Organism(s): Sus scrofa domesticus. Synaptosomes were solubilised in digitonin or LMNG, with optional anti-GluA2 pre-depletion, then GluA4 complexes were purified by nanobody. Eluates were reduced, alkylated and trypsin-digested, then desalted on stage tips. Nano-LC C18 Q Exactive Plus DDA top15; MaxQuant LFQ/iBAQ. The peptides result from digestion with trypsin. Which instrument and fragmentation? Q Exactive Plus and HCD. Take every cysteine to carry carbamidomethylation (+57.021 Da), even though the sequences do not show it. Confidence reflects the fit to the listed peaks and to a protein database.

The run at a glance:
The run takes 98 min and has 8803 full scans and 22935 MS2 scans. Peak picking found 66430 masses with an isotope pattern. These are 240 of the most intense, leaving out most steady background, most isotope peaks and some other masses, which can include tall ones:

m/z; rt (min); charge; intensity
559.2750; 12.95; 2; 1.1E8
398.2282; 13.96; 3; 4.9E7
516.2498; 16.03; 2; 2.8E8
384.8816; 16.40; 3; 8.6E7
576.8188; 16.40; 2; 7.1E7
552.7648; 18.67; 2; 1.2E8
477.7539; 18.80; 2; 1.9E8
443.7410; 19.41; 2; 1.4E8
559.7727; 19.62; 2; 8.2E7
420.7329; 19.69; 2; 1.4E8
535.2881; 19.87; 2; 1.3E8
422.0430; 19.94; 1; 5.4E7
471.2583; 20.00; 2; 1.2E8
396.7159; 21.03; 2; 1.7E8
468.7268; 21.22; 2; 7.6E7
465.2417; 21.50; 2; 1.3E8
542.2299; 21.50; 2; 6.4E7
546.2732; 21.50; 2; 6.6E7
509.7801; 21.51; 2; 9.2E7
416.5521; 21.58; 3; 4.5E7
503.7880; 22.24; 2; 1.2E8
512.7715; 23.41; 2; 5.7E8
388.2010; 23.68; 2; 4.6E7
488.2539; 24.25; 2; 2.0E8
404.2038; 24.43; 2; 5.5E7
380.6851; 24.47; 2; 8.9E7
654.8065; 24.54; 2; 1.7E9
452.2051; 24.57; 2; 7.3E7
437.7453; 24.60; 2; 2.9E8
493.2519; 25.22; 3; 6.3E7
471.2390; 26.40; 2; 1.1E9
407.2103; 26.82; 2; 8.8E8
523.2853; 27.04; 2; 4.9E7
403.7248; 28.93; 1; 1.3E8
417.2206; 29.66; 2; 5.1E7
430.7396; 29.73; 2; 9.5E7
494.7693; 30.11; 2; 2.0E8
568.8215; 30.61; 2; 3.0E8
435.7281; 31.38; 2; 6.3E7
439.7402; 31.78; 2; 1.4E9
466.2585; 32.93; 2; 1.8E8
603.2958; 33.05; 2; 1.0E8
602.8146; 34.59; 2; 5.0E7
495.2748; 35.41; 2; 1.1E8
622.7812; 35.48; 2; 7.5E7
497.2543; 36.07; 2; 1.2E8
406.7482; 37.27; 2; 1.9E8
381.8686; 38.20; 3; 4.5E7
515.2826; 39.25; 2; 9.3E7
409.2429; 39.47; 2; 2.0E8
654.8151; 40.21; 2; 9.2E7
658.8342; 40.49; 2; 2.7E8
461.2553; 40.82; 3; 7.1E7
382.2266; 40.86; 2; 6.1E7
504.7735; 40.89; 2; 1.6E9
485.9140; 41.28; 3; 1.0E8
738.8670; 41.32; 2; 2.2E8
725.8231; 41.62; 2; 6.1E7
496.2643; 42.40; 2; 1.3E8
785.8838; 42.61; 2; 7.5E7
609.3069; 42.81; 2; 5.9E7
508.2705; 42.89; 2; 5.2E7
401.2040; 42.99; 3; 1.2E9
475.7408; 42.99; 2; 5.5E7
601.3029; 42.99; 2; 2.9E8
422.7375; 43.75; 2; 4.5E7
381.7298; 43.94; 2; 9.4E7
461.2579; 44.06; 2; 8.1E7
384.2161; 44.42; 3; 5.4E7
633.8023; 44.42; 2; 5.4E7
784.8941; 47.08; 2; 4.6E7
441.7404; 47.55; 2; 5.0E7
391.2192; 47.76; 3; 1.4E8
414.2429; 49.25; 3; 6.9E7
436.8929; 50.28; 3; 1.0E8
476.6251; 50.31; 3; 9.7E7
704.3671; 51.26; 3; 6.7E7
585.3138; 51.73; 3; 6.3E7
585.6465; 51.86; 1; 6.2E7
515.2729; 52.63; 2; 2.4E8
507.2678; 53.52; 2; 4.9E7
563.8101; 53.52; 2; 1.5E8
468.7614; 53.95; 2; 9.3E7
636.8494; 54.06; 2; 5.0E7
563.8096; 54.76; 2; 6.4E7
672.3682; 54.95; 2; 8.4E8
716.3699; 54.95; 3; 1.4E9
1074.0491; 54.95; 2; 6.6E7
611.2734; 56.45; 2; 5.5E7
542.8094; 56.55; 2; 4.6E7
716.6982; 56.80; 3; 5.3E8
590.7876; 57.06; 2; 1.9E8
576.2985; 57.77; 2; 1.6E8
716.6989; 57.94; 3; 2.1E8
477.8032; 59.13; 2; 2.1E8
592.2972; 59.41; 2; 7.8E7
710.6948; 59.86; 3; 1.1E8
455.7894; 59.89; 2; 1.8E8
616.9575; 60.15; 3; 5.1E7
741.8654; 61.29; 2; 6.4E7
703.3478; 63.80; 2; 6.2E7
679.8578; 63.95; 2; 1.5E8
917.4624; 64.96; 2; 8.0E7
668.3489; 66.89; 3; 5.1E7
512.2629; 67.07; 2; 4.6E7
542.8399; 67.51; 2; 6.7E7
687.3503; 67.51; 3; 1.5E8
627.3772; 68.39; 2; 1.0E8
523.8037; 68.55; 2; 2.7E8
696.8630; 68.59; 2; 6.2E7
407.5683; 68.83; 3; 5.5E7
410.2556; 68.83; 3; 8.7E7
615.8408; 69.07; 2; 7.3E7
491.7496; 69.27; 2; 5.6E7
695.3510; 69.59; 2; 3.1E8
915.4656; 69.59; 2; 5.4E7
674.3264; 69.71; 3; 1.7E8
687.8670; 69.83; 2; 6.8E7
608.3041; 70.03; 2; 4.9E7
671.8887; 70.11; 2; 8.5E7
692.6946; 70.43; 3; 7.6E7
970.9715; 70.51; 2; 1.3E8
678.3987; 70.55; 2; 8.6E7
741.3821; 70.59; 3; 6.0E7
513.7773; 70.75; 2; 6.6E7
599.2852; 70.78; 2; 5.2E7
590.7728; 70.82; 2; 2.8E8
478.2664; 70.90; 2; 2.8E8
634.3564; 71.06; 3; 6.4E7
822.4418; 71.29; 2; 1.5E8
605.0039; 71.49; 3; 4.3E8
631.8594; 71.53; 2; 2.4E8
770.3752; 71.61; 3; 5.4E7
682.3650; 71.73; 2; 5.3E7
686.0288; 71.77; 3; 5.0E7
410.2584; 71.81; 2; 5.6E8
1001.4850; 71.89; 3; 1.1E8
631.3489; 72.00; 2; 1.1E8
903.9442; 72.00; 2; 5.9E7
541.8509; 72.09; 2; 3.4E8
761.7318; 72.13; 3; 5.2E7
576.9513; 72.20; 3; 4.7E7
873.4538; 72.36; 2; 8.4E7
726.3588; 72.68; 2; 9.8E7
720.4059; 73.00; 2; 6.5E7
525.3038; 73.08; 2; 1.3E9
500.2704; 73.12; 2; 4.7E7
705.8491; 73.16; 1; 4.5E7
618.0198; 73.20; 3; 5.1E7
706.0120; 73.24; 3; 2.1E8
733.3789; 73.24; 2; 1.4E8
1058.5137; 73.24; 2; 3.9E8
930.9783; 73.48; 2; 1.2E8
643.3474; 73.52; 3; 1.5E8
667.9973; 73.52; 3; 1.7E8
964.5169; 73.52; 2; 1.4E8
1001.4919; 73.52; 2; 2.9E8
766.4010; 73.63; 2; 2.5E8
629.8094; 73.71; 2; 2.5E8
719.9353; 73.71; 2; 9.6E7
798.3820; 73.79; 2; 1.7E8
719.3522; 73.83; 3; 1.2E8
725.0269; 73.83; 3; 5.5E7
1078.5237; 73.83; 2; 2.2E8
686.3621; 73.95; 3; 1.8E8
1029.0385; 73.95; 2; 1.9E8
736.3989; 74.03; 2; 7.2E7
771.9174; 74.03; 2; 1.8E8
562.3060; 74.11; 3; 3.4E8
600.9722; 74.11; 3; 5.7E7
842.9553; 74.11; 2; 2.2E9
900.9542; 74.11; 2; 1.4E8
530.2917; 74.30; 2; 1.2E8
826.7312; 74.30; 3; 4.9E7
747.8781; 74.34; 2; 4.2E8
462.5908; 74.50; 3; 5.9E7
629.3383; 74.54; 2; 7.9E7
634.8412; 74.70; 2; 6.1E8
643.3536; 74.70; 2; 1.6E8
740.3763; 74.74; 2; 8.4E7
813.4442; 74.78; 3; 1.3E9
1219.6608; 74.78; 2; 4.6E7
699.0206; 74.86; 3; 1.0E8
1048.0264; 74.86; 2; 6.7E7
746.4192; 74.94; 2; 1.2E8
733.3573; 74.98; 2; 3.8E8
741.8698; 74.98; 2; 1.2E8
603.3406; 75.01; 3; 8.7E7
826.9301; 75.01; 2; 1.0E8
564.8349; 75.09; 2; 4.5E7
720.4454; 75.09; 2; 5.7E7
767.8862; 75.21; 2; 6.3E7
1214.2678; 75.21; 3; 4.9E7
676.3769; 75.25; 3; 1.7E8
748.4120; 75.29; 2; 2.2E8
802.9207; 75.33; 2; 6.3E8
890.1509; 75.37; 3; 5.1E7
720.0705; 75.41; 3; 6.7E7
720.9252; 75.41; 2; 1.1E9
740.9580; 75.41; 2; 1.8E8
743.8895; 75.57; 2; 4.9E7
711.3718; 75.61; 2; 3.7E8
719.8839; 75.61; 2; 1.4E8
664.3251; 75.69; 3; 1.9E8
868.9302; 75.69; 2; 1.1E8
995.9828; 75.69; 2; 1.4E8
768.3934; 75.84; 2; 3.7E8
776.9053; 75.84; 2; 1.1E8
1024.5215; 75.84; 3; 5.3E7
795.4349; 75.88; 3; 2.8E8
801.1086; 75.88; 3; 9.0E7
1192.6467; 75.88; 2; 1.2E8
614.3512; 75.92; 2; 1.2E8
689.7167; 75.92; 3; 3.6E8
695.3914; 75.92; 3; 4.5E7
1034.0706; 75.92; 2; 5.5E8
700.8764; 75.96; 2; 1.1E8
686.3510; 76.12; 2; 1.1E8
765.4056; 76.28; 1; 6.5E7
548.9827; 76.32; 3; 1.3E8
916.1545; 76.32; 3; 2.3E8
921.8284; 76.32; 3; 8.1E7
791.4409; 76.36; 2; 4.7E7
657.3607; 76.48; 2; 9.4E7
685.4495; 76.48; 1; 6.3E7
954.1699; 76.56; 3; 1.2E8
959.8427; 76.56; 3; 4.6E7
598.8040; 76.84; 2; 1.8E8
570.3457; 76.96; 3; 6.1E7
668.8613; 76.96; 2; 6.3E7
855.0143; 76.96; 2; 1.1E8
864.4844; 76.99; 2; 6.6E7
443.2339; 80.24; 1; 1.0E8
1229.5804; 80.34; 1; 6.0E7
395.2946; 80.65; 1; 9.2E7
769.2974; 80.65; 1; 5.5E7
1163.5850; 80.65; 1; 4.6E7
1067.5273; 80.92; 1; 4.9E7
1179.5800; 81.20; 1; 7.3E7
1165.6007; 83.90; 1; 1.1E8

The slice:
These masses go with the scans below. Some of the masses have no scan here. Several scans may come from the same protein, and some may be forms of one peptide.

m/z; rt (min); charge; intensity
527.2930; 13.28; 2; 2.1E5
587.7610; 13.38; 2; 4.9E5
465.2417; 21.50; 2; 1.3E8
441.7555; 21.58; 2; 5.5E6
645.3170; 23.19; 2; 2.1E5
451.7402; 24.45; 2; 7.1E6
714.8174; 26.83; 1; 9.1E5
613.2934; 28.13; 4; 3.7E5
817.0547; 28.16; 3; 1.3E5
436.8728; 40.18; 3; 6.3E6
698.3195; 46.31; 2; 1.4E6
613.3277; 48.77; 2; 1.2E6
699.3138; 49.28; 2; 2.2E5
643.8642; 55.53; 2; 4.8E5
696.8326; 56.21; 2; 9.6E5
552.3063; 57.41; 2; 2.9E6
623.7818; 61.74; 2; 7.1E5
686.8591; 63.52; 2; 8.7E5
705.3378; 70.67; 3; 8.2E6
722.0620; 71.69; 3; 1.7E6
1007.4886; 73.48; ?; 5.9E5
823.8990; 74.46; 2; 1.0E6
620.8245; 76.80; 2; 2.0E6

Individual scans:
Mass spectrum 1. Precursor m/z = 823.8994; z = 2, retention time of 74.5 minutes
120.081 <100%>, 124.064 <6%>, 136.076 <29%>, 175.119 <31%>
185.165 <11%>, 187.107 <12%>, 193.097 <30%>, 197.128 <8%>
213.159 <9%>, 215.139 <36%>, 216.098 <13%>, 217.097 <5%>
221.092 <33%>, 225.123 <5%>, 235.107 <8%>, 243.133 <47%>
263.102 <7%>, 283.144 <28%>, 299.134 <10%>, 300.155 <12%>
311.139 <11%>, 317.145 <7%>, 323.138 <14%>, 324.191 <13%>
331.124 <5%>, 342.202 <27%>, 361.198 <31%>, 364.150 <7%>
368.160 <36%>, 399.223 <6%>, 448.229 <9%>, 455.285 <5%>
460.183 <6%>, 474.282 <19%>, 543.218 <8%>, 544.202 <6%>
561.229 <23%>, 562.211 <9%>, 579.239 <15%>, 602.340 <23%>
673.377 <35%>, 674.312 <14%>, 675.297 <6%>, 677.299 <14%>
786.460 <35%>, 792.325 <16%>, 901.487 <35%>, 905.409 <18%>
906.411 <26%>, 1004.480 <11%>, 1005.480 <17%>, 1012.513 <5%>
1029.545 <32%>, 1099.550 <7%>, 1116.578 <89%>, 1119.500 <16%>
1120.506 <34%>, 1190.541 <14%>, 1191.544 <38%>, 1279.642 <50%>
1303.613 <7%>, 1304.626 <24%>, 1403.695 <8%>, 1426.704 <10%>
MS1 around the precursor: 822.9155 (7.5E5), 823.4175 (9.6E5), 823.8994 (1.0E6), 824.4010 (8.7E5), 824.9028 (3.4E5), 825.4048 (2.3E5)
Top hit: GYFYSQDLAQIWR
Confidence: 0.99
Runners-up: -
From: Succinate-semialdehyde dehydrogenase (A0A8D1H8T6)
Peak labels: [(175.119, "y_1 +R"), (361.198, "y_2 +W"), (474.282, "y_3 +I"), (602.340, "y_4 +Q"), (673.377, "y_5 +A"), (786.460, "y_6 +L"), (901.487, "y_7 +D"), (1029.545, "y_8 +Q"), (1116.578, "y_9 +S"), (1279.642, "y_10 +Y"), (1426.704, "y_11 +F"), (221.092, "b_2 +GY"), (368.160, "b_3 +F"), (1012.513, "y_8-NH3"), (1099.550, "y_9-NH3"), (193.097, "a_2"), (216.098, "internal SQ"), (283.144, "internal YF-CO"), (300.155, "internal DLA"), (311.139, "internal YF"), (331.124, "internal SQD"), (561.229, "internal YFYS"), (120.081, "immonium F"), (136.076, "immonium Y")]

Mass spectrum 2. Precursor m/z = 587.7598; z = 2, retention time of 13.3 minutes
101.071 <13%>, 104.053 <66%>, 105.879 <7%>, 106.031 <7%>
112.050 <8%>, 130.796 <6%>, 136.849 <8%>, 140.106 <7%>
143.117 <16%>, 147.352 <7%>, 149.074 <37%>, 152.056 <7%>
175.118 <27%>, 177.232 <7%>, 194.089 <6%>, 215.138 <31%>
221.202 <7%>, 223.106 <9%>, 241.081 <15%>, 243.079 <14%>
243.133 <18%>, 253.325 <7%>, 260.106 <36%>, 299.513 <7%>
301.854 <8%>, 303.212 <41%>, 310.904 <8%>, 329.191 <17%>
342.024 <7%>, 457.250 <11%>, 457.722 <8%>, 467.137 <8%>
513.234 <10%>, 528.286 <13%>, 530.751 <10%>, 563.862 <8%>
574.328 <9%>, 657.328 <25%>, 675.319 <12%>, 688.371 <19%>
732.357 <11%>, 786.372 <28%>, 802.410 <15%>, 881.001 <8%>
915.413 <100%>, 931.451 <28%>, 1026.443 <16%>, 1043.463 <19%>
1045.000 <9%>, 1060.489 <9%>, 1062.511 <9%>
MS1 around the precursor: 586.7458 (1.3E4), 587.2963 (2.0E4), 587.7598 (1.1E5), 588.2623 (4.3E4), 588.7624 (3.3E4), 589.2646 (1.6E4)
Top hit: MQEEEAQGPR
Confidence: 0.99
Runners-up: -
From: Lipase maturation factor (LMF1, A0A287BRD2)
Peak labels: [(175.118, "y_1 +R"), (329.191, "y_3 +GP"), (457.250, "y_4 +Q"), (528.286, "y_5 +A"), (657.328, "y_6 +E"), (786.372, "y_7 +E"), (915.413, "y_8 +E"), (1043.463, "y_9 +Q"), (260.106, "b_2 +MQ"), (1026.443, "y_9-NH3"), (513.234, "y_9-H2O++"), (243.079, "b_2-NH3"), (101.071, "immonium Q"), (104.053, "immonium M")]

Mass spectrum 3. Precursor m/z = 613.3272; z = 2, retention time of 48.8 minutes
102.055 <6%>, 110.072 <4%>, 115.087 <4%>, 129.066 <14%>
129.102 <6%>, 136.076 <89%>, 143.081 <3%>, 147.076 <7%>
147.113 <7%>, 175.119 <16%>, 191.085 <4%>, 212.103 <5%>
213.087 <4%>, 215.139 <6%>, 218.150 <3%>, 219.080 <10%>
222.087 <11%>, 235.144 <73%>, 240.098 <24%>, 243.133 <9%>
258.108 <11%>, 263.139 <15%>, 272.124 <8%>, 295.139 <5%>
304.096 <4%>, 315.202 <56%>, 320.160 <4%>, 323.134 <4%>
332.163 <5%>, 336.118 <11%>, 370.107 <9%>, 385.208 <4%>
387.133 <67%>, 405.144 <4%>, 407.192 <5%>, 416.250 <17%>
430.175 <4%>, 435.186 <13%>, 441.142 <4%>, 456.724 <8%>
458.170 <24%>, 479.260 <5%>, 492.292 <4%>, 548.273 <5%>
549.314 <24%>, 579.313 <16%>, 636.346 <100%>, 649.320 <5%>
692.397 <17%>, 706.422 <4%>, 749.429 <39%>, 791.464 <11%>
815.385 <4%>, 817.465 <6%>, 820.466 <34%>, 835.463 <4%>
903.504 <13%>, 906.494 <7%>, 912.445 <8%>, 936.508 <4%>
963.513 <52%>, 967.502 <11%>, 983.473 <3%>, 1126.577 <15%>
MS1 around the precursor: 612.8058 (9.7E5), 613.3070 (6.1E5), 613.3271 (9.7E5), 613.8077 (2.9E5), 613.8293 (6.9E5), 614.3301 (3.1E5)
Top hit: VYGDVIYTPAK
Confidence: 0.99
Runners-up: -
From: Succinate-semialdehyde dehydrogenase (A0A8D1H8T6)
Peak labels: [(147.113, "y_1 +K"), (218.150, "y_2 +A"), (315.202, "y_3 +P"), (416.250, "y_4 +T"), (579.313, "y_5 +Y"), (692.397, "y_6 +I"), (791.464, "y_7 +V"), (906.494, "y_8 +D"), (963.513, "y_9 +G"), (1126.577, "y_10 +Y"), (263.139, "b_2 +VY"), (320.160, "b_3 +G"), (435.186, "b_4 +D"), (129.102, "y_1-H2O"), (235.144, "a_2"), (407.192, "a_4"), (272.124, "internal GDV"), (336.118, "internal YGD"), (385.208, "internal GDVI"), (136.076, "immonium Y")]
Further peaks fit a co-eluting peptide: EQM[+15.9949]AISGGFIR (2+), giving y_1 175.119, b_2 258.108, b_3 405.144, y_4 492.292, y_5 549.314, y_6 636.346, y_7 749.429, y_8 820.466, y_9 967.502

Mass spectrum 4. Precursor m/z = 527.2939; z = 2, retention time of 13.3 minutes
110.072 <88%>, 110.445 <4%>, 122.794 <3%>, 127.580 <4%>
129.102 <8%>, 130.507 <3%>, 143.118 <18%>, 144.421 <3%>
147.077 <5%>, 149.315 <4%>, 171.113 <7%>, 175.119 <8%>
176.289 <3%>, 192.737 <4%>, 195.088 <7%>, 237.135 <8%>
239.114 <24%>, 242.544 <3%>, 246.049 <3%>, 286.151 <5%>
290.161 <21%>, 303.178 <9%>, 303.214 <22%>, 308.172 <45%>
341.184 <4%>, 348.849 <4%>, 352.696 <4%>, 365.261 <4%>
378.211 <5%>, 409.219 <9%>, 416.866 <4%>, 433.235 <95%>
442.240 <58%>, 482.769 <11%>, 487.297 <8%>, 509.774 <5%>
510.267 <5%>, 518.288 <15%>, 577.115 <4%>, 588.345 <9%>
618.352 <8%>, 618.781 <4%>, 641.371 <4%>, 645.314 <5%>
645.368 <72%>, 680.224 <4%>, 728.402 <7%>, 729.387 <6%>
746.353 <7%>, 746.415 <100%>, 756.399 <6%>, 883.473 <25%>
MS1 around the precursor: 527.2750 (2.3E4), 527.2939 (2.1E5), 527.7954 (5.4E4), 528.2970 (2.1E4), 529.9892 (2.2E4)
Top hit: AVHTGTAIRQ
Confidence: 0.99
Runners-up: -
From: Glutamate receptor (A0A480ECV5)
Peak labels: [(147.077, "y_1 +Q"), (303.178, "y_2 +R"), (487.297, "y_4 +AI"), (588.345, "y_5 +T"), (645.368, "y_6 +G"), (746.415, "y_7 +T"), (883.473, "y_8 +H"), (442.240, "y_8++"), (171.113, "b_2 +AV"), (308.172, "b_3 +H"), (409.219, "b_4 +T"), (286.151, "y_2-NH3"), (728.402, "y_7-H2O"), (729.387, "y_7-NH3"), (433.235, "y_8-H2O++"), (482.769, "y_9-H2O++"), (290.161, "b_3-H2O"), (143.118, "a_2"), (518.288, "precursor-H2O++"), (237.135, "internal VH"), (239.114, "internal HT"), (110.072, "immonium H")]

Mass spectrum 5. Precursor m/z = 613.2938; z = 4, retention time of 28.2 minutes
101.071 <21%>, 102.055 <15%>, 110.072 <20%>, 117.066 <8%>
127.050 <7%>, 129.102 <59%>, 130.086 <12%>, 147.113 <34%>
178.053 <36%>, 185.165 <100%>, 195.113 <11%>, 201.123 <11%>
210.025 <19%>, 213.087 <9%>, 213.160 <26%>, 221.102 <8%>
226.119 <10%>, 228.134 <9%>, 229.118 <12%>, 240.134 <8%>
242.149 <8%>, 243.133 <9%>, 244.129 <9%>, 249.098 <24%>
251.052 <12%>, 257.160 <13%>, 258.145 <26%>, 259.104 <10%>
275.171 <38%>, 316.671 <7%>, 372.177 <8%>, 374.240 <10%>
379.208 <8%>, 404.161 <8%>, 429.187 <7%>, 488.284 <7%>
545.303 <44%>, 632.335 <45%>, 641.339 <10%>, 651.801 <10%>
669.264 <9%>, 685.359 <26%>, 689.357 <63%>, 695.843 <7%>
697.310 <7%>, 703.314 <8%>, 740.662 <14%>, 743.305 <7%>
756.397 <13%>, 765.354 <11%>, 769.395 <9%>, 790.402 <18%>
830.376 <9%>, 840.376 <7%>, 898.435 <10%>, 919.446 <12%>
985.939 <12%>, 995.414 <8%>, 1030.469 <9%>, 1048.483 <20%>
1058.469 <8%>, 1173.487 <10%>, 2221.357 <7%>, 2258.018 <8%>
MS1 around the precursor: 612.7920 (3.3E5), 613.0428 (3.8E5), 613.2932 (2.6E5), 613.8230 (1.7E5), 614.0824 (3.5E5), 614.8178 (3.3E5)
Top hit: VLQHYQECDKVEETGSGNVQK with an M+2 precursor
Confidence: 0.99
Runners-up: -
From: Mitochondrial carrier homolog 2 (A0A8D1FT42)
Peak labels: [(147.113, "y_1 +K"), (275.171, "y_2 +Q"), (374.240, "y_3 +V"), (488.284, "y_4 +N"), (545.303, "y_5 +G"), (632.335, "y_6 +S"), (316.671, "y_6++"), (689.357, "y_7 +G"), (790.402, "y_8 +T"), (919.446, "y_9 +E"), (1048.483, "y_10 +E"), (695.843, "y_13++ +DKV"), (840.376, "y_15++ +EC"), (985.939, "y_17++ +YQ"), (703.314, "y_18+++ +H"), (213.160, "b_2 +VL"), (641.339, "b_5 +QHY"), (769.395, "b_6 +Q"), (898.435, "b_7 +E"), (1058.469, "b_8 +C"), (1173.487, "b_9 +D"), (765.354, "b_12++ +KVE"), (129.102, "y_1-H2O"), (130.086, "y_1-NH3"), (257.160, "y_2-H2O"), (258.145, "y_2-NH3"), (1030.469, "y_10-H2O"), (185.165, "a_2"), (201.123, "internal VE-CO"), (228.134, "internal VQ"), (229.118, "internal VE"), (242.149, "internal LQ"), (244.129, "internal DK"), (259.104, "internal SGN"), (379.208, "internal LQH"), (404.161, "internal CDK"), (429.187, "internal QHY"), (101.071, "immonium Q"), (102.055, "immonium E"), (110.072, "immonium H")]

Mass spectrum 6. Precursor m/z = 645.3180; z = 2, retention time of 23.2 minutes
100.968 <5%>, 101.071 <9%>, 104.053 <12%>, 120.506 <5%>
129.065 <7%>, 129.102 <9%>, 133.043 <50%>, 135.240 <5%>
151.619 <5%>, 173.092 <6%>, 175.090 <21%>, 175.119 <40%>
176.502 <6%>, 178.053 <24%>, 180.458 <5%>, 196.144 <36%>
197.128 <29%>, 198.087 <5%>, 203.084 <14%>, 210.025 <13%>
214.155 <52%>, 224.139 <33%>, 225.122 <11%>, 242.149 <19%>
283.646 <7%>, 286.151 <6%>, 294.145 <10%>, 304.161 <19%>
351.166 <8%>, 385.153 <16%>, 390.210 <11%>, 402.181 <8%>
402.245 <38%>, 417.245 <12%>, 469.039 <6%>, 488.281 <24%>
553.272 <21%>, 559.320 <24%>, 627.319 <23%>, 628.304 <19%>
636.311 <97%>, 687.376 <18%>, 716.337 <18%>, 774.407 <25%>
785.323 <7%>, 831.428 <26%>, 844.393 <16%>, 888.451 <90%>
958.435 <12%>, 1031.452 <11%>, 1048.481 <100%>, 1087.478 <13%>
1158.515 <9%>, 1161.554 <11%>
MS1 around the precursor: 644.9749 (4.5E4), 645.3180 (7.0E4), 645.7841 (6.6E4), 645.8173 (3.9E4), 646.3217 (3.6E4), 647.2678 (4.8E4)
Top hit: QLCGGSQAAIER
Confidence: 0.99
Runners-up: -
From: RAN binding protein 9 (RANBP9, A0A8D1VKZ1)
Peak labels: [(175.119, "y_1 +R"), (304.161, "y_2 +E"), (417.245, "y_3 +I"), (488.281, "y_4 +A"), (559.320, "y_5 +A"), (687.376, "y_6 +Q"), (774.407, "y_7 +S"), (831.428, "y_8 +G"), (888.451, "y_9 +G"), (1048.481, "y_10 +C"), (1161.554, "y_11 +L"), (242.149, "b_2 +QL"), (402.181, "b_3 +C"), (286.151, "y_2-H2O"), (1031.452, "y_10-NH3"), (224.139, "b_2-H2O"), (225.122, "b_2-NH3"), (385.153, "b_3-NH3"), (785.323, "b_8-NH3"), (101.071, "a_1"), (214.155, "a_2"), (636.311, "precursor-H2O++"), (133.043, "immonium C(cam)")]

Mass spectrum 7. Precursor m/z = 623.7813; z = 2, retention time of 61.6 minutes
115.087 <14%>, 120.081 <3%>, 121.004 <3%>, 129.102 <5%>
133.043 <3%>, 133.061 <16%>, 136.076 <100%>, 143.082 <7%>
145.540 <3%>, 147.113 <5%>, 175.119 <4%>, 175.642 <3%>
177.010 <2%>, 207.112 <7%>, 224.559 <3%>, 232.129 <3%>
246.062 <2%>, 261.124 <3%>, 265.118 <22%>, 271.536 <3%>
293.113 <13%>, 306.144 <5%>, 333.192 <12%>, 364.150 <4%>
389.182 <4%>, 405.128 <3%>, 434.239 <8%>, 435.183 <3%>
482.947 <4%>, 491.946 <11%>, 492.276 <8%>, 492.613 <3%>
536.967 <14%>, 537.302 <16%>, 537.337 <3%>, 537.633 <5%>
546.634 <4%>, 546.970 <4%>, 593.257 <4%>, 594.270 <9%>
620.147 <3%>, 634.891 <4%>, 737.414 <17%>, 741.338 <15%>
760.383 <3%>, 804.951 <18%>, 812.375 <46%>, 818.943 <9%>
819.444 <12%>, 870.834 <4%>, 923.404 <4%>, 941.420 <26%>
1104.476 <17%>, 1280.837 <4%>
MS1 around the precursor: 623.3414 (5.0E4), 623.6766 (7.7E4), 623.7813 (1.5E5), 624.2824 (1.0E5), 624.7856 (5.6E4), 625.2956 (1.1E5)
Top hit: AAYEAFCTWK
Confidence: 0.99
Runners-up: -
From: Succinate-semialdehyde dehydrogenase (A0A8D1H8T6)
Peak labels: [(147.113, "y_1 +K"), (333.192, "y_2 +W"), (434.239, "y_3 +T"), (594.270, "y_4 +C"), (741.338, "y_5 +F"), (812.375, "y_6 +A"), (941.420, "y_7 +E"), (1104.476, "y_8 +Y"), (143.082, "b_2 +AA"), (306.144, "b_3 +Y"), (435.183, "b_4 +E"), (129.102, "y_1-H2O"), (923.404, "y_7-H2O"), (115.087, "a_2"), (265.118, "internal YE-CO"), (293.113, "internal YE"), (364.150, "internal AYE"), (120.081, "immonium F"), (133.043, "immonium C(cam)"), (136.076, "immonium Y")]

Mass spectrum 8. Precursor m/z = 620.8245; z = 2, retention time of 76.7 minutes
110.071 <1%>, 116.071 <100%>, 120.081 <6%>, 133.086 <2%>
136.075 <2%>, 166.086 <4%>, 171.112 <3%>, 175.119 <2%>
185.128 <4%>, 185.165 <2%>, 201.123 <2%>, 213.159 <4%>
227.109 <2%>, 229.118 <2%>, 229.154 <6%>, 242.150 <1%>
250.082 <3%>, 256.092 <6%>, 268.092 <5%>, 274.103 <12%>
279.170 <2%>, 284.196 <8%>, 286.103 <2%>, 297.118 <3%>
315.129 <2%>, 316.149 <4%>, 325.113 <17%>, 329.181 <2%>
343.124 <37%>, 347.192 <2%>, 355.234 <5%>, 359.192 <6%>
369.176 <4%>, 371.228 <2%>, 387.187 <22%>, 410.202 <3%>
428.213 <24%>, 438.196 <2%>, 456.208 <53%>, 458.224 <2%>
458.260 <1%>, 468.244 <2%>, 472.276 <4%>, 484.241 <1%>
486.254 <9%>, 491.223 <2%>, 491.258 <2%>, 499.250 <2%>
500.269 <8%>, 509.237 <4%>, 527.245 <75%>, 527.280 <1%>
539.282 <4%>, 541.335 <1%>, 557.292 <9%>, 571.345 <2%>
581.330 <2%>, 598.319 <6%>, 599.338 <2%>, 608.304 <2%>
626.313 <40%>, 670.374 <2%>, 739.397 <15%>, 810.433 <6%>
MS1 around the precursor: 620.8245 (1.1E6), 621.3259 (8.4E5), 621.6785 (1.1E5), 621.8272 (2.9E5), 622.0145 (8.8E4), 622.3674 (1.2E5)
Top hit: [-17.0265]-QSSGLAVIASDLP
Confidence: 0.99
Runners-up: -
From: Glutamate receptor (A0A480ECV5)
Peak labels: [(116.071, "y_1 +P"), (229.154, "y_2 +L"), (286.103, "b_3 +[-17.0265]-QSS"), (343.124, "b_4 +G"), (456.208, "b_5 +L"), (527.245, "b_6 +A"), (626.313, "b_7 +V"), (739.397, "b_8 +I"), (810.433, "b_9 +A"), (484.241, "y_5-H2O"), (268.092, "b_3-H2O"), (325.113, "b_4-H2O"), (438.196, "b_5-H2O"), (509.237, "b_6-H2O"), (608.304, "b_7-H2O"), (315.129, "a_4"), (428.213, "a_5"), (499.250, "a_6"), (598.319, "a_7"), (171.112, "internal GL"), (185.128, "internal LA"), (185.165, "internal VI-CO"), (201.123, "internal DL-CO"), (213.159, "internal VI"), (229.118, "internal DL"), (242.150, "internal GLA"), (256.092, "internal ASD-H2O"), (274.103, "internal ASD"), (284.196, "internal LAV"), (316.149, "internal SDL"), (329.181, "internal SGLA"), (355.234, "internal AVIA"), (371.228, "internal VIAS"), (387.187, "internal IASD")]

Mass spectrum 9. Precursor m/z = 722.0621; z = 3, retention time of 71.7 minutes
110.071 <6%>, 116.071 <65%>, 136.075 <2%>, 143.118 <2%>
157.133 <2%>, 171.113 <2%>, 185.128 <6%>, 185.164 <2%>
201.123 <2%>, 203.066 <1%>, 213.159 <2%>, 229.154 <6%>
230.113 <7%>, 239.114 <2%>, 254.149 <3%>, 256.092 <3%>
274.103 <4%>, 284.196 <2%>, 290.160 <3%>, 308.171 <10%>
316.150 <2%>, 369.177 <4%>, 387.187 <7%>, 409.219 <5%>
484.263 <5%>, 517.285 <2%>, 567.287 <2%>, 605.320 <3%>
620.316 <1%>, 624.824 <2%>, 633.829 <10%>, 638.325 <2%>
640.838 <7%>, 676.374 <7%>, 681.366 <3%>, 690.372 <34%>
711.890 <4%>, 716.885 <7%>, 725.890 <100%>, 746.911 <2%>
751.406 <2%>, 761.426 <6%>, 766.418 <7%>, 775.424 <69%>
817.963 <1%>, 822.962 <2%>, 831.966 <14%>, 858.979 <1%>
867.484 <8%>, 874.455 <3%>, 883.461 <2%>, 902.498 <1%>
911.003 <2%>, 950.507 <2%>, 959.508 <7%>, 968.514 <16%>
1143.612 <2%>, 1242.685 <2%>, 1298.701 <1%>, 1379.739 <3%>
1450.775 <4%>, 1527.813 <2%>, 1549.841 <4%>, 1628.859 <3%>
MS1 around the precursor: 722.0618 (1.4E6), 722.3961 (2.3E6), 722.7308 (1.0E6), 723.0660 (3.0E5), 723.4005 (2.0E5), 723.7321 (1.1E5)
Relative to scan 4, this peptide measures about 1110.59 Da heavier. Recurring here: scan 4's b_2, b_3 and b_4.
Top hit: AVHTGTAIRQSSGLAVIASDLP
Confidence: 0.99
Runners-up: -
From: Glutamate receptor (A0A480ECV5)
Peak labels: [(116.071, "y_1 +P"), (229.154, "y_2 +L"), (171.113, "b_2 +AV"), (308.171, "b_3 +H"), (409.219, "b_4 +T"), (567.287, "b_6 +GT"), (638.325, "b_7 +A"), (751.406, "b_8 +I"), (605.320, "b_12++"), (633.829, "b_13++ +G"), (1379.739, "b_14 +L"), (690.372, "b_14++"), (1450.775, "b_15 +A"), (725.890, "b_15++"), (1549.841, "b_16 +V"), (775.424, "b_16++"), (831.966, "b_17++ +I"), (867.484, "b_18++ +A"), (911.003, "b_19++ +S"), (968.514, "b_20++ +D"), (290.160, "b_3-H2O"), (620.316, "b_7-H2O"), (624.824, "b_13-H2O++"), (681.366, "b_14-H2O++"), (716.885, "b_15-H2O++"), (766.418, "b_16-H2O++"), (822.962, "b_17-H2O++"), (858.979, "b_18-NH3++"), (959.508, "b_20-H2O++"), (143.118, "a_2"), (157.133, "internal AI-CO"), (185.128, "internal AI"), (185.164, "internal VI-CO"), (203.066, "internal SD"), (213.159, "internal VI"), (230.113, "internal GTA"), (239.114, "internal HT"), (256.092, "internal ASD-H2O"), (274.103, "internal ASD"), (284.196, "internal LAV"), (316.150, "internal SDL"), (387.187, "internal IASD"), (110.071, "immonium H")]

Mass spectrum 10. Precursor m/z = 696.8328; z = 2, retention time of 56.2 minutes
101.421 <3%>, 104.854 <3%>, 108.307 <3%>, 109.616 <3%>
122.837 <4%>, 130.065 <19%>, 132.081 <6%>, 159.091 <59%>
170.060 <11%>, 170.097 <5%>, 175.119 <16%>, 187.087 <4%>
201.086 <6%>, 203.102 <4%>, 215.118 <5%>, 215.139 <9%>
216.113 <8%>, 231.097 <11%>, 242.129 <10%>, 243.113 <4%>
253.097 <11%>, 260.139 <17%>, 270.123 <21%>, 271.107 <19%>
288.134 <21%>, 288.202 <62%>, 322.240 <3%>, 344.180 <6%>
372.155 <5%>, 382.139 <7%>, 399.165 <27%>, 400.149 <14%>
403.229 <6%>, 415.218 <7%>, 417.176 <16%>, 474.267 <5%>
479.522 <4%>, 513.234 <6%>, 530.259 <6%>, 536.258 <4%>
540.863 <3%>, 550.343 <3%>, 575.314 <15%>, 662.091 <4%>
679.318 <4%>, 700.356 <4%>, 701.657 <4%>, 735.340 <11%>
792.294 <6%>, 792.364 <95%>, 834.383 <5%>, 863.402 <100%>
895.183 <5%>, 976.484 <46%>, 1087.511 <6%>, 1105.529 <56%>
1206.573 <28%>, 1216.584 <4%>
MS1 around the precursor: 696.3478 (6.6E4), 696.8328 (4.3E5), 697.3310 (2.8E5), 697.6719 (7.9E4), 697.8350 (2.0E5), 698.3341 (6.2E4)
Top hit: WTELAGCTADLR
Confidence: 0.99
Runners-up: -
From: Lectin, mannose binding 2 (A0A8D2BUM3)
Peak labels: [(175.119, "y_1 +R"), (288.202, "y_2 +L"), (403.229, "y_3 +D"), (474.267, "y_4 +A"), (575.314, "y_5 +T"), (735.340, "y_6 +C"), (792.364, "y_7 +G"), (863.402, "y_8 +A"), (976.484, "y_9 +L"), (1105.529, "y_10 +E"), (1206.573, "y_11 +T"), (288.134, "b_2 +WT"), (417.176, "b_3 +E"), (530.259, "b_4 +L"), (1087.511, "y_10-H2O"), (270.123, "b_2-H2O"), (399.165, "b_3-H2O"), (260.139, "a_2"), (203.102, "internal TE-CO"), (231.097, "internal TE"), (344.180, "internal TEL"), (415.218, "internal TELA"), (159.091, "immonium W")]

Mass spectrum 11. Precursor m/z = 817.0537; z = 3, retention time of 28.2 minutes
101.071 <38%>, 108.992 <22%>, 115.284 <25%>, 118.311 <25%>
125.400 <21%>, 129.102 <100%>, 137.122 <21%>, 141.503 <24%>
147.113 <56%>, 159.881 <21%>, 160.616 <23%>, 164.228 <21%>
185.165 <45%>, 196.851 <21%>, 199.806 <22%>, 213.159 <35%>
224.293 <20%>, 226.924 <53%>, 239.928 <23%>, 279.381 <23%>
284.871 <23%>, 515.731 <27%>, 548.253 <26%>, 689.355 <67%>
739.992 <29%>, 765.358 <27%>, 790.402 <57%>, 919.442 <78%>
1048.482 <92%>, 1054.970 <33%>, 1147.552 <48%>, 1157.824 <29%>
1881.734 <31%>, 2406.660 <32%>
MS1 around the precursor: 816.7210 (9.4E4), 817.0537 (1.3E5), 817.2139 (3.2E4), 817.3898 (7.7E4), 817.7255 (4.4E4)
Top hit: VLQHYQECDKVEETGSGNVQK with an M+1 precursor
Confidence: 0.90
Runners-up: -
From: Mitochondrial carrier homolog 2 (A0A8D1FT42)
Peak labels: [(147.113, "y_1 +K"), (689.355, "y_7"), (790.402, "y_8 +T"), (919.442, "y_9 +E"), (1048.482, "y_10 +E"), (1147.552, "y_11 +V"), (213.159, "b_2 +VL"), (765.358, "b_12++"), (129.102, "y_1-H2O"), (185.165, "a_2"), (101.071, "immonium Q")]

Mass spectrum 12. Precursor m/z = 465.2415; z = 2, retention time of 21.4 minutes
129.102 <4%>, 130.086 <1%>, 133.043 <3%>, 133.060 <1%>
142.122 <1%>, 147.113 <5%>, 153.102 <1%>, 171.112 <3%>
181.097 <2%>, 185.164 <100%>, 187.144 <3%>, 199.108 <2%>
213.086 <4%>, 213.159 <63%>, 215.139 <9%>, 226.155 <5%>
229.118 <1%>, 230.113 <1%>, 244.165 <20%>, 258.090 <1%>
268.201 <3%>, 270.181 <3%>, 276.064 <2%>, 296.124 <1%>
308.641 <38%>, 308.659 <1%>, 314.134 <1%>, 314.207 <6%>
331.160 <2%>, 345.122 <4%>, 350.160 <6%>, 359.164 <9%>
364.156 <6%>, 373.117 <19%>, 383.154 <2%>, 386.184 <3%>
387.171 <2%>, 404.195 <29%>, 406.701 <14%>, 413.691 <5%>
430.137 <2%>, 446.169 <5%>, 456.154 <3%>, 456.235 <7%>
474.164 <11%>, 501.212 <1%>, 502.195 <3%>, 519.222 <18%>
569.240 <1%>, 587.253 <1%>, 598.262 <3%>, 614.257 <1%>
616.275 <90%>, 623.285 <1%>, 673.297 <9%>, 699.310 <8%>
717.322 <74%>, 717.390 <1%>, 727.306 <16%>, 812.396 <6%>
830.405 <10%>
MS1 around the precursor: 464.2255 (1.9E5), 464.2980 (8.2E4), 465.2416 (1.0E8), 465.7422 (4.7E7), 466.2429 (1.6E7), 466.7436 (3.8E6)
Top hit: VLTPDCPK
Confidence: 0.99
Runners-up: -
From: Glutamate receptor (A0A480ECV5)
Peak labels: [(147.113, "y_1 +K"), (244.165, "y_2 +P"), (404.195, "y_3 +C"), (519.222, "y_4 +D"), (616.275, "y_5 +P"), (308.641, "y_5++"), (717.322, "y_6 +T"), (359.164, "y_6++"), (830.405, "y_7 +L"), (213.159, "b_2 +VL"), (314.207, "b_3 +T"), (129.102, "y_1-H2O"), (130.086, "y_1-NH3"), (226.155, "y_2-H2O"), (386.184, "y_3-H2O"), (387.171, "y_3-NH3"), (501.212, "y_4-H2O"), (502.195, "y_4-NH3"), (598.262, "y_5-H2O"), (699.310, "y_6-H2O"), (350.160, "y_6-H2O++"), (812.396, "y_7-H2O"), (406.701, "y_7-H2O++"), (185.164, "a_2"), (456.235, "precursor-H2O++"), (171.112, "internal TP-CO"), (181.097, "internal TP-H2O"), (187.144, "internal LT-CO"), (199.108, "internal TP"), (213.086, "internal PD"), (215.139, "internal LT"), (258.090, "internal CP"), (276.064, "internal DC"), (296.124, "internal TPD-H2O"), (314.134, "internal TPD"), (373.117, "internal PDC"), (474.164, "internal TPDC"), (133.043, "immonium C(cam)")]

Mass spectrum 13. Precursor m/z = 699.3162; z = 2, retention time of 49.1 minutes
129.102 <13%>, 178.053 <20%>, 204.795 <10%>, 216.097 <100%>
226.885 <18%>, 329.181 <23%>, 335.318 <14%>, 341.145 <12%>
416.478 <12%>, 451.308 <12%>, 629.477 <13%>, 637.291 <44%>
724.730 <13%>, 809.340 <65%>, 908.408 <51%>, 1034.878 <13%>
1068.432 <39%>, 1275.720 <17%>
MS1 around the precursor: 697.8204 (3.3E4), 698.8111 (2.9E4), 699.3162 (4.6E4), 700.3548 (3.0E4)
Top hit: TNLCVGN[+0.9840]GFEER with an M+1 precursor
Confidence: 0.35
Runners-up: -
From: Succinate-semialdehyde dehydrogenase (A0A8D1H8T6), if the peptide is right
Peak labels: [(637.291, "y_5"), (809.340, "y_7 +GN[+0.9840]"), (908.408, "y_8 +V"), (1068.432, "y_9 +C"), (216.097, "b_2 +TN"), (329.181, "b_3 +L")]

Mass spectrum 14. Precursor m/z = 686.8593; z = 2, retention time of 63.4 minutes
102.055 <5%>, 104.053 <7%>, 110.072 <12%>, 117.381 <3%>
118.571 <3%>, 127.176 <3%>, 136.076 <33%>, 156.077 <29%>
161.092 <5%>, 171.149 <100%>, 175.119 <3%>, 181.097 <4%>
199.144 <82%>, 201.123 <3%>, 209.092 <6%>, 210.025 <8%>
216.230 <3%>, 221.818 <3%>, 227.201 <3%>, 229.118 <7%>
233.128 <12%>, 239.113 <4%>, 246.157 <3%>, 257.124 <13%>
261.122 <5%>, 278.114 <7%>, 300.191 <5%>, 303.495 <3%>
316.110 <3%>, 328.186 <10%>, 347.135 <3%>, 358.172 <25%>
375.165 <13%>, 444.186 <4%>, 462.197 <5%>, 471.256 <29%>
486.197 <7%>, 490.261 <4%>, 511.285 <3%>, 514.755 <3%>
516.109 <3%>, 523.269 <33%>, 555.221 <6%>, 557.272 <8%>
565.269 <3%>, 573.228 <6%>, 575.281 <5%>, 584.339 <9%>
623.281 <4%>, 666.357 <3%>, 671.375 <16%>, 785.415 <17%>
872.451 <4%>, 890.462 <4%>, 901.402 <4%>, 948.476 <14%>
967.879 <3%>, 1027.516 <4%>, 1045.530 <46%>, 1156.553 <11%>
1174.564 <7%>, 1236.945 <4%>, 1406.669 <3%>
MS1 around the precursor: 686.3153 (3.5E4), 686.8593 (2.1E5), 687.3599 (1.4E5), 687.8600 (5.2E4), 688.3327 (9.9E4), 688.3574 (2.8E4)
Top hit: none found

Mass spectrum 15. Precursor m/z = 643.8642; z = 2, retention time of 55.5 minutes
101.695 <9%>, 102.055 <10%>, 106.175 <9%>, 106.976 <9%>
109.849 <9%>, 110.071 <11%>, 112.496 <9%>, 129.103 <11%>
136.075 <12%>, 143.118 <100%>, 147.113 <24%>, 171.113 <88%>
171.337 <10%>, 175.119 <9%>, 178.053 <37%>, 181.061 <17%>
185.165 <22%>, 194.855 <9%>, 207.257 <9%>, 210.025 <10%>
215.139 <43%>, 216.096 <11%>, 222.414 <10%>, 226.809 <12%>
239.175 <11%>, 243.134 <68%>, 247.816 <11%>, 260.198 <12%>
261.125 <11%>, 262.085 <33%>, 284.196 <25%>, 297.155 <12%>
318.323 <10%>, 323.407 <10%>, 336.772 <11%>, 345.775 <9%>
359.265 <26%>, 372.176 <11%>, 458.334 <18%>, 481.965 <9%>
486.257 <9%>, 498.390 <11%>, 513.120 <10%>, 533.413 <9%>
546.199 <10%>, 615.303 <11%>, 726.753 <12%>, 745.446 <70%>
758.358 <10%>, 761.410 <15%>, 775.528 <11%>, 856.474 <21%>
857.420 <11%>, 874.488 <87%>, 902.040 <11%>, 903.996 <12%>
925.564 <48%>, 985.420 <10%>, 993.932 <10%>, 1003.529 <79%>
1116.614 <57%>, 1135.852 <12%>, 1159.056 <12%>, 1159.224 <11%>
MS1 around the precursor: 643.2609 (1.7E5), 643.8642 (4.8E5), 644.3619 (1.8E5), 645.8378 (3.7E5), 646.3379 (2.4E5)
Top hit: AVLEEGTEVVIK
Confidence: 0.99
Runners-up: -
From: Isoleucine--tRNA ligase, mitochondrial (IARS2, A0A0B8RZH4)
Peak labels: [(147.113, "y_1 +K"), (260.198, "y_2 +I"), (359.265, "y_3 +V"), (458.334, "y_4 +V"), (745.446, "y_7 +GTE"), (874.488, "y_8 +E"), (1003.529, "y_9 +E"), (1116.614, "y_10 +L"), (171.113, "b_2 +AV"), (284.196, "b_3 +L"), (129.103, "y_1-H2O"), (856.474, "y_8-H2O"), (143.118, "a_2"), (215.139, "internal LE-CO"), (243.134, "internal LE"), (372.176, "internal LEE"), (102.055, "immonium E")]

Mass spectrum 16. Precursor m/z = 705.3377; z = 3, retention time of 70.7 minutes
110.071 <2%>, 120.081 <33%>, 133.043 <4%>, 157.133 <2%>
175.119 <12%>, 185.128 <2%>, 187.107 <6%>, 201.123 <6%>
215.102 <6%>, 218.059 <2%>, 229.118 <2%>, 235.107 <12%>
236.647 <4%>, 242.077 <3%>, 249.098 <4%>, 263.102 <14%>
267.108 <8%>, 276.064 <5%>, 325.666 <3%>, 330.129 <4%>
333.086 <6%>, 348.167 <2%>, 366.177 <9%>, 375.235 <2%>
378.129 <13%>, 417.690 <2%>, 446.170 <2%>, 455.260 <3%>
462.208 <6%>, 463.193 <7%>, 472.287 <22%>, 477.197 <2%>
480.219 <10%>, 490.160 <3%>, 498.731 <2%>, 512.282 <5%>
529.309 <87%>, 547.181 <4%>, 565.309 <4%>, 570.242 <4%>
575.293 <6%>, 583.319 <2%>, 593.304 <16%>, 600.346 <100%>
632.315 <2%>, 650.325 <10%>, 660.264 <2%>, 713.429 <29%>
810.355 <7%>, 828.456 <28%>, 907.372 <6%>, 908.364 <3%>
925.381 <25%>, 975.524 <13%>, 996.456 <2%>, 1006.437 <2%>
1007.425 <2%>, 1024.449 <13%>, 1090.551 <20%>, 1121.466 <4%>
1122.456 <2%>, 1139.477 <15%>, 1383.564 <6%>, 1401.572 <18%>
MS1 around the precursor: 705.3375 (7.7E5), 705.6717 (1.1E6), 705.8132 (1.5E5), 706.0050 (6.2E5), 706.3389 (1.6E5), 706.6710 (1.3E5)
Top hit: EHVNLGCDVDFDIAGPSIR
Confidence: 0.99
Runners-up: -
From: Non-selective voltage-gated ion channel VDAC1 (VDAC1, Q9MZ16)
Peak labels: [(175.119, "y_1 +R"), (375.235, "y_3 +SI"), (472.287, "y_4 +P"), (236.647, "y_4++"), (529.309, "y_5 +G"), (600.346, "y_6 +A"), (713.429, "y_7 +I"), (828.456, "y_8 +D"), (975.524, "y_9 +F"), (1090.551, "y_10 +D"), (267.108, "b_2 +EH"), (366.177, "b_3 +V"), (480.219, "b_4 +N"), (593.304, "b_5 +L"), (650.325, "b_6 +G"), (325.666, "b_6++"), (810.355, "b_7 +C"), (925.381, "b_8 +D"), (463.193, "b_8++"), (1024.449, "b_9 +V"), (1139.477, "b_10 +D"), (570.242, "b_10++"), (1401.572, "b_12 +FD"), (455.260, "y_4-NH3"), (512.282, "y_5-NH3"), (583.319, "y_6-NH3"), (249.098, "b_2-H2O"), (348.167, "b_3-H2O"), (462.208, "b_4-H2O"), (575.293, "b_5-H2O"), (632.315, "b_6-H2O"), (907.372, "b_8-H2O"), (908.364, "b_8-NH3"), (1006.437, "b_9-H2O"), (1007.425, "b_9-NH3"), (1121.466, "b_10-H2O"), (1122.456, "b_10-NH3"), (1383.564, "b_12-H2O"), (565.309, "a_5"), (996.456, "a_9"), (157.133, "internal IA-CO"), (185.128, "internal IA"), (187.107, "internal DV-CO"), (201.123, "internal SI"), (215.102, "internal DV"), (218.059, "internal GC"), (229.118, "internal DI"), (235.107, "internal DF-CO"), (263.102, "internal DF"), (276.064, "internal CD"), (330.129, "internal DVD"), (333.086, "internal GCD"), (378.129, "internal DFD"), (446.170, "internal LGCD"), (477.197, "internal DVDF"), (490.160, "internal CDVD"), (110.071, "immonium H"), (120.081, "immonium F"), (133.043, "immonium C(cam)")]

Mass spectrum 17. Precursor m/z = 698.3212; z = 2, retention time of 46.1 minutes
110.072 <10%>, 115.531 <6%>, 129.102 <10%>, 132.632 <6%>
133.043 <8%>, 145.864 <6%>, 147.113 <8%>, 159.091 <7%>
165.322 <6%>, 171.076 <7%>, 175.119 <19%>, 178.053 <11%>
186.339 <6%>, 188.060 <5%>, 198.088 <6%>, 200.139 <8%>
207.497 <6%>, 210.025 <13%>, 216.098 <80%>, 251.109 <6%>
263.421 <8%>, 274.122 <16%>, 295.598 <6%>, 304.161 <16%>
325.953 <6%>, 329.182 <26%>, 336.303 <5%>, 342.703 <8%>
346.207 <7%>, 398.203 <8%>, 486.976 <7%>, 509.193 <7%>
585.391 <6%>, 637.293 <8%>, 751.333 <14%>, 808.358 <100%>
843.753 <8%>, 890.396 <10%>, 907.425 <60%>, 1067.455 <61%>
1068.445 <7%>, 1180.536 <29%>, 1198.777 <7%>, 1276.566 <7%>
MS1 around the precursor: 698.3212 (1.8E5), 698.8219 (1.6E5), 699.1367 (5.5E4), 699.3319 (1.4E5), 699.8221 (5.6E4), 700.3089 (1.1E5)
Top hit: TNLCVGNGFEER
Confidence: 0.99
Runners-up: -
From: Succinate-semialdehyde dehydrogenase (A0A8D1H8T6)
Peak labels: [(175.119, "y_1 +R"), (304.161, "y_2 +E"), (637.293, "y_5 +GFE"), (751.333, "y_6 +N"), (808.358, "y_7 +G"), (907.425, "y_8 +V"), (1067.455, "y_9 +C"), (1180.536, "y_10 +L"), (216.098, "b_2 +TN"), (329.182, "b_3 +L"), (890.396, "y_8-NH3"), (1276.566, "y_11-H2O"), (198.088, "b_2-H2O"), (274.122, "internal LC"), (133.043, "immonium C(cam)")]

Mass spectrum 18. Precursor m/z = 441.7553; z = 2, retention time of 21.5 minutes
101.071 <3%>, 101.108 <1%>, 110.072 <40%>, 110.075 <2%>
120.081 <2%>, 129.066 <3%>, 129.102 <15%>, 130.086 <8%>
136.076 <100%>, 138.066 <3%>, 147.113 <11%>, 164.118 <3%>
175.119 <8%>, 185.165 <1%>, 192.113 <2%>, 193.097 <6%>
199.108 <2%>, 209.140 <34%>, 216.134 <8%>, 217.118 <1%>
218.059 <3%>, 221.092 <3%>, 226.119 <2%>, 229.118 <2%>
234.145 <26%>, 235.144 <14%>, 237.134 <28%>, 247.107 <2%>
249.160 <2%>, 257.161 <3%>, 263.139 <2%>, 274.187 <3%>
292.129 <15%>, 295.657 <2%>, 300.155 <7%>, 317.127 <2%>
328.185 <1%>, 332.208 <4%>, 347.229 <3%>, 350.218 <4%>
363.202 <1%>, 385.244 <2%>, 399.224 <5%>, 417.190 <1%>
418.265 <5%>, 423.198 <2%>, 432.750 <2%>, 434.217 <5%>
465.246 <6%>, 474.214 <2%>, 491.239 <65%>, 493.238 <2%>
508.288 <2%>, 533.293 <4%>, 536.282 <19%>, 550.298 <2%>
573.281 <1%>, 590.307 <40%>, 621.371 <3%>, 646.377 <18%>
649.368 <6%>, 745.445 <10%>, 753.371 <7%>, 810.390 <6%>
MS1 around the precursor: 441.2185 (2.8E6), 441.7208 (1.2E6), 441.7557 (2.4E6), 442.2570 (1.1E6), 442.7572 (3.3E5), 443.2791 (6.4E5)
Top hit: HVIDAISK
Confidence: 0.99
Runners-up: -
From: Succinate-semialdehyde dehydrogenase (A0A8D1H8T6)
Peak labels: [(147.113, "y_1 +K"), (234.145, "y_2 +S"), (347.229, "y_3 +I"), (418.265, "y_4 +A"), (533.293, "y_5 +D"), (646.377, "y_6 +I"), (745.445, "y_7 +V"), (237.134, "b_2 +HV"), (350.218, "b_3 +I"), (465.246, "b_4 +D"), (536.282, "b_5 +A"), (649.368, "b_6 +I"), (129.102, "y_1-H2O"), (130.086, "y_1-NH3"), (216.134, "y_2-H2O"), (217.118, "y_2-NH3"), (332.208, "b_3-H2O"), (209.140, "a_2"), (508.288, "a_5"), (621.371, "a_6"), (432.750, "precursor-H2O++"), (300.155, "internal IDA"), (328.185, "internal VID"), (399.224, "internal VIDA"), (101.108, "immonium K"), (110.072, "immonium H")]
Further peaks fit a co-eluting peptide: AGYVGCVR (2+), giving b_2 129.066, y_1 175.119, y_2 274.187, b_3 292.129, y_3 434.217, y_4 491.239, y_5 590.307, y_6 753.371, y_7 810.390

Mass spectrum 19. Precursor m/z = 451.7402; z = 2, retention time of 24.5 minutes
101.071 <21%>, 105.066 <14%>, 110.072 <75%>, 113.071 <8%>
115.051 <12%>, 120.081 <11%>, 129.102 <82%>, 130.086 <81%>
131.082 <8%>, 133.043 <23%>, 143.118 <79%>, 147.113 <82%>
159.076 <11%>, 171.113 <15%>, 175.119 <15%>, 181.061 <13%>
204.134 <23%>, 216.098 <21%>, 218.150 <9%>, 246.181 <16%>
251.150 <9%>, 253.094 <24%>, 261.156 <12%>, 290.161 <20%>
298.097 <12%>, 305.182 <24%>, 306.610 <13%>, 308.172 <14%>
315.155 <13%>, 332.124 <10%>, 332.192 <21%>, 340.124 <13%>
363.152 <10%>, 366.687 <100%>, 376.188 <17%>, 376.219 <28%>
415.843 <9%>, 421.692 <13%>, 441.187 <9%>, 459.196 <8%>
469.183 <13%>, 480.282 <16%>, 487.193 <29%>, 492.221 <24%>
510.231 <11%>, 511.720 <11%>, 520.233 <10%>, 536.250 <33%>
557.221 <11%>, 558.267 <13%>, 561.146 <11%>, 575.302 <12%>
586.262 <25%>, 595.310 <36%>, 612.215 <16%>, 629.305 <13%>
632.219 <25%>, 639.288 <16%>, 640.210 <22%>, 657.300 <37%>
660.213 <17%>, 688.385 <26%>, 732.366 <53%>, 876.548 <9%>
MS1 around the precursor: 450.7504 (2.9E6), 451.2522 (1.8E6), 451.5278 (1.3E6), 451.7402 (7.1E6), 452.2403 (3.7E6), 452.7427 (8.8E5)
Top hit: GIHDSFVK
Confidence: 0.99
Runners-up: -
From: Succinate-semialdehyde dehydrogenase (A0A8D1H8T6)
Peak labels: [(147.113, "y_1 +K"), (246.181, "y_2 +V"), (480.282, "y_4 +SF"), (595.310, "y_5 +D"), (732.366, "y_6 +H"), (366.687, "y_6++"), (171.113, "b_2 +GI"), (308.172, "b_3 +H"), (510.231, "b_5 +DS"), (657.300, "b_6 +F"), (129.102, "y_1-H2O"), (130.086, "y_1-NH3"), (376.219, "y_3-NH3"), (290.161, "b_3-H2O"), (492.221, "b_5-H2O"), (639.288, "b_6-H2O"), (143.118, "a_2"), (629.305, "a_6"), (251.150, "internal IH"), (253.094, "internal HD"), (340.124, "internal HDS"), (487.193, "internal HDSF"), (110.072, "immonium H"), (120.081, "immonium F")]

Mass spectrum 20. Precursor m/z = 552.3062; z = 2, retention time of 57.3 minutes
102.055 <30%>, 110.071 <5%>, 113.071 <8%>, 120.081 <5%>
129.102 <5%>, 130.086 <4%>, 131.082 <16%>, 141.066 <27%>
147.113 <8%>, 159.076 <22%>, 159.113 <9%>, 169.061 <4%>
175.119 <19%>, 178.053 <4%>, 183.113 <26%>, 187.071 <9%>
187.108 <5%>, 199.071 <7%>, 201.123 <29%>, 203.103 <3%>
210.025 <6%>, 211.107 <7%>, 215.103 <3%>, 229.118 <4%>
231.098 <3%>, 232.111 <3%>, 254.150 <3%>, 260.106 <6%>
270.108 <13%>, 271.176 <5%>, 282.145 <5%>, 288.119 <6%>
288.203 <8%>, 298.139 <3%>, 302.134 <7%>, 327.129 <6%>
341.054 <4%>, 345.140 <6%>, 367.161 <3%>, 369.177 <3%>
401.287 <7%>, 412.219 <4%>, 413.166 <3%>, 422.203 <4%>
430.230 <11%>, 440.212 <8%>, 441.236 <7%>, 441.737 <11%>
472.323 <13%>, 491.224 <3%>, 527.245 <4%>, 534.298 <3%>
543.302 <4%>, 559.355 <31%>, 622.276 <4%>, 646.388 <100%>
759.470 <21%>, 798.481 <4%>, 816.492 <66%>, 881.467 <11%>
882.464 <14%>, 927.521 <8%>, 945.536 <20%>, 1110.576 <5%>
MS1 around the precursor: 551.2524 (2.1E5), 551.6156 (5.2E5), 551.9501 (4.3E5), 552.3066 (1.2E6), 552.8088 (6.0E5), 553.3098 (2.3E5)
Top hit: GTEGLSSALLR
Confidence: 0.99
Runners-up: -
From: Succinate-semialdehyde dehydrogenase (A0A8D1H8T6)
Peak labels: [(175.119, "y_1 +R"), (288.203, "y_2 +L"), (401.287, "y_3 +L"), (472.323, "y_4 +A"), (559.355, "y_5 +S"), (646.388, "y_6 +S"), (759.470, "y_7 +L"), (816.492, "y_8 +G"), (945.536, "y_9 +E"), (159.076, "b_2 +GT"), (288.119, "b_3 +E"), (345.140, "b_4 +G"), (271.176, "y_2-NH3"), (798.481, "y_8-H2O"), (927.521, "y_9-H2O"), (141.066, "b_2-H2O"), (270.108, "b_3-H2O"), (327.129, "b_4-H2O"), (440.212, "b_5-H2O"), (527.245, "b_6-H2O"), (131.082, "a_2"), (543.302, "precursor-H2O++"), (169.061, "internal EG-H2O"), (183.113, "internal LS-H2O"), (187.071, "internal EG"), (201.123, "internal LS"), (203.103, "internal TE-CO"), (231.098, "internal TE"), (102.055, "immonium E")]

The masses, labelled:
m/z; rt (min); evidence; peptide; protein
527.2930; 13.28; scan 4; AVHTGTAIRQ; Glutamate receptor (A0A480ECV5)
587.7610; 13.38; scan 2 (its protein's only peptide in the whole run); MQEEEAQGPR; LMF1 (rests on one peptide)
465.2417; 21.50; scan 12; VLTPDCPK; Glutamate receptor (A0A480ECV5)
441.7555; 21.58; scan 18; HVIDAISK; Succinate-semialdehyde dehydrogenase (A0A8D1H8T6)
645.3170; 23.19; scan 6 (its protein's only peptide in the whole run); QLCGGSQAAIER; RANBP9 (rests on one peptide)
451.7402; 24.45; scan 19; GIHDSFVK; Succinate-semialdehyde dehydrogenase (A0A8D1H8T6)
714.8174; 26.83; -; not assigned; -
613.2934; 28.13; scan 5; VLQHYQECDKVEETGSGNVQK with an M+2 precursor; Mitochondrial carrier homolog 2 (A0A8D1FT42)
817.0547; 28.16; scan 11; VLQHYQECDKVEETGSGNVQK with an M+1 precursor; Mitochondrial carrier homolog 2 (A0A8D1FT42)
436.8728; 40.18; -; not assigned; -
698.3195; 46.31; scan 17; TNLCVGNGFEER; Succinate-semialdehyde dehydrogenase (A0A8D1H8T6)
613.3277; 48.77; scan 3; VYGDVIYTPAK; Succinate-semialdehyde dehydrogenase (A0A8D1H8T6)
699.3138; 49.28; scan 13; TNLCVGN[+0.9840]GFEER with an M+1 precursor (only a guess); Succinate-semialdehyde dehydrogenase (A0A8D1H8T6), if the peptide is right
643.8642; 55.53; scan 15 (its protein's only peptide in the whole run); AVLEEGTEVVIK; IARS2 (rests on one peptide)
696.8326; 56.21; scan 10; WTELAGCTADLR; Lectin, mannose binding 2 (A0A8D2BUM3)
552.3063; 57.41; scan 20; GTEGLSSALLR; Succinate-semialdehyde dehydrogenase (A0A8D1H8T6)
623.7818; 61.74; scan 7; AAYEAFCTWK; Succinate-semialdehyde dehydrogenase (A0A8D1H8T6)
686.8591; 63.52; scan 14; not assigned; -
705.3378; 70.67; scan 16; EHVNLGCDVDFDIAGPSIR; VDAC1
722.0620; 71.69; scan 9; AVHTGTAIRQSSGLAVIASDLP; Glutamate receptor (A0A480ECV5)
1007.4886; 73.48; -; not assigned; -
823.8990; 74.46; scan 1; GYFYSQDLAQIWR; Succinate-semialdehyde dehydrogenase (A0A8D1H8T6)
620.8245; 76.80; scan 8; [-17.0265]-QSSGLAVIASDLP; Glutamate receptor (A0A480ECV5)

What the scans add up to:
- Scans 1, 3, 7, 17, 18, 19 and 20: 7 peptides of Succinate-semialdehyde dehydrogenase (A0A8D1H8T6). These scans cover residues 50-60, 104-113, 174-184, 351-358, 366-377, 395-402 and 472-484 of its 539 residues. Scan 13 may belong here too.
- Scans 4, 8, 9 and 12: 4 peptides of Glutamate receptor (A0A480ECV5). These scans cover residues 873-902 of its 902 residues.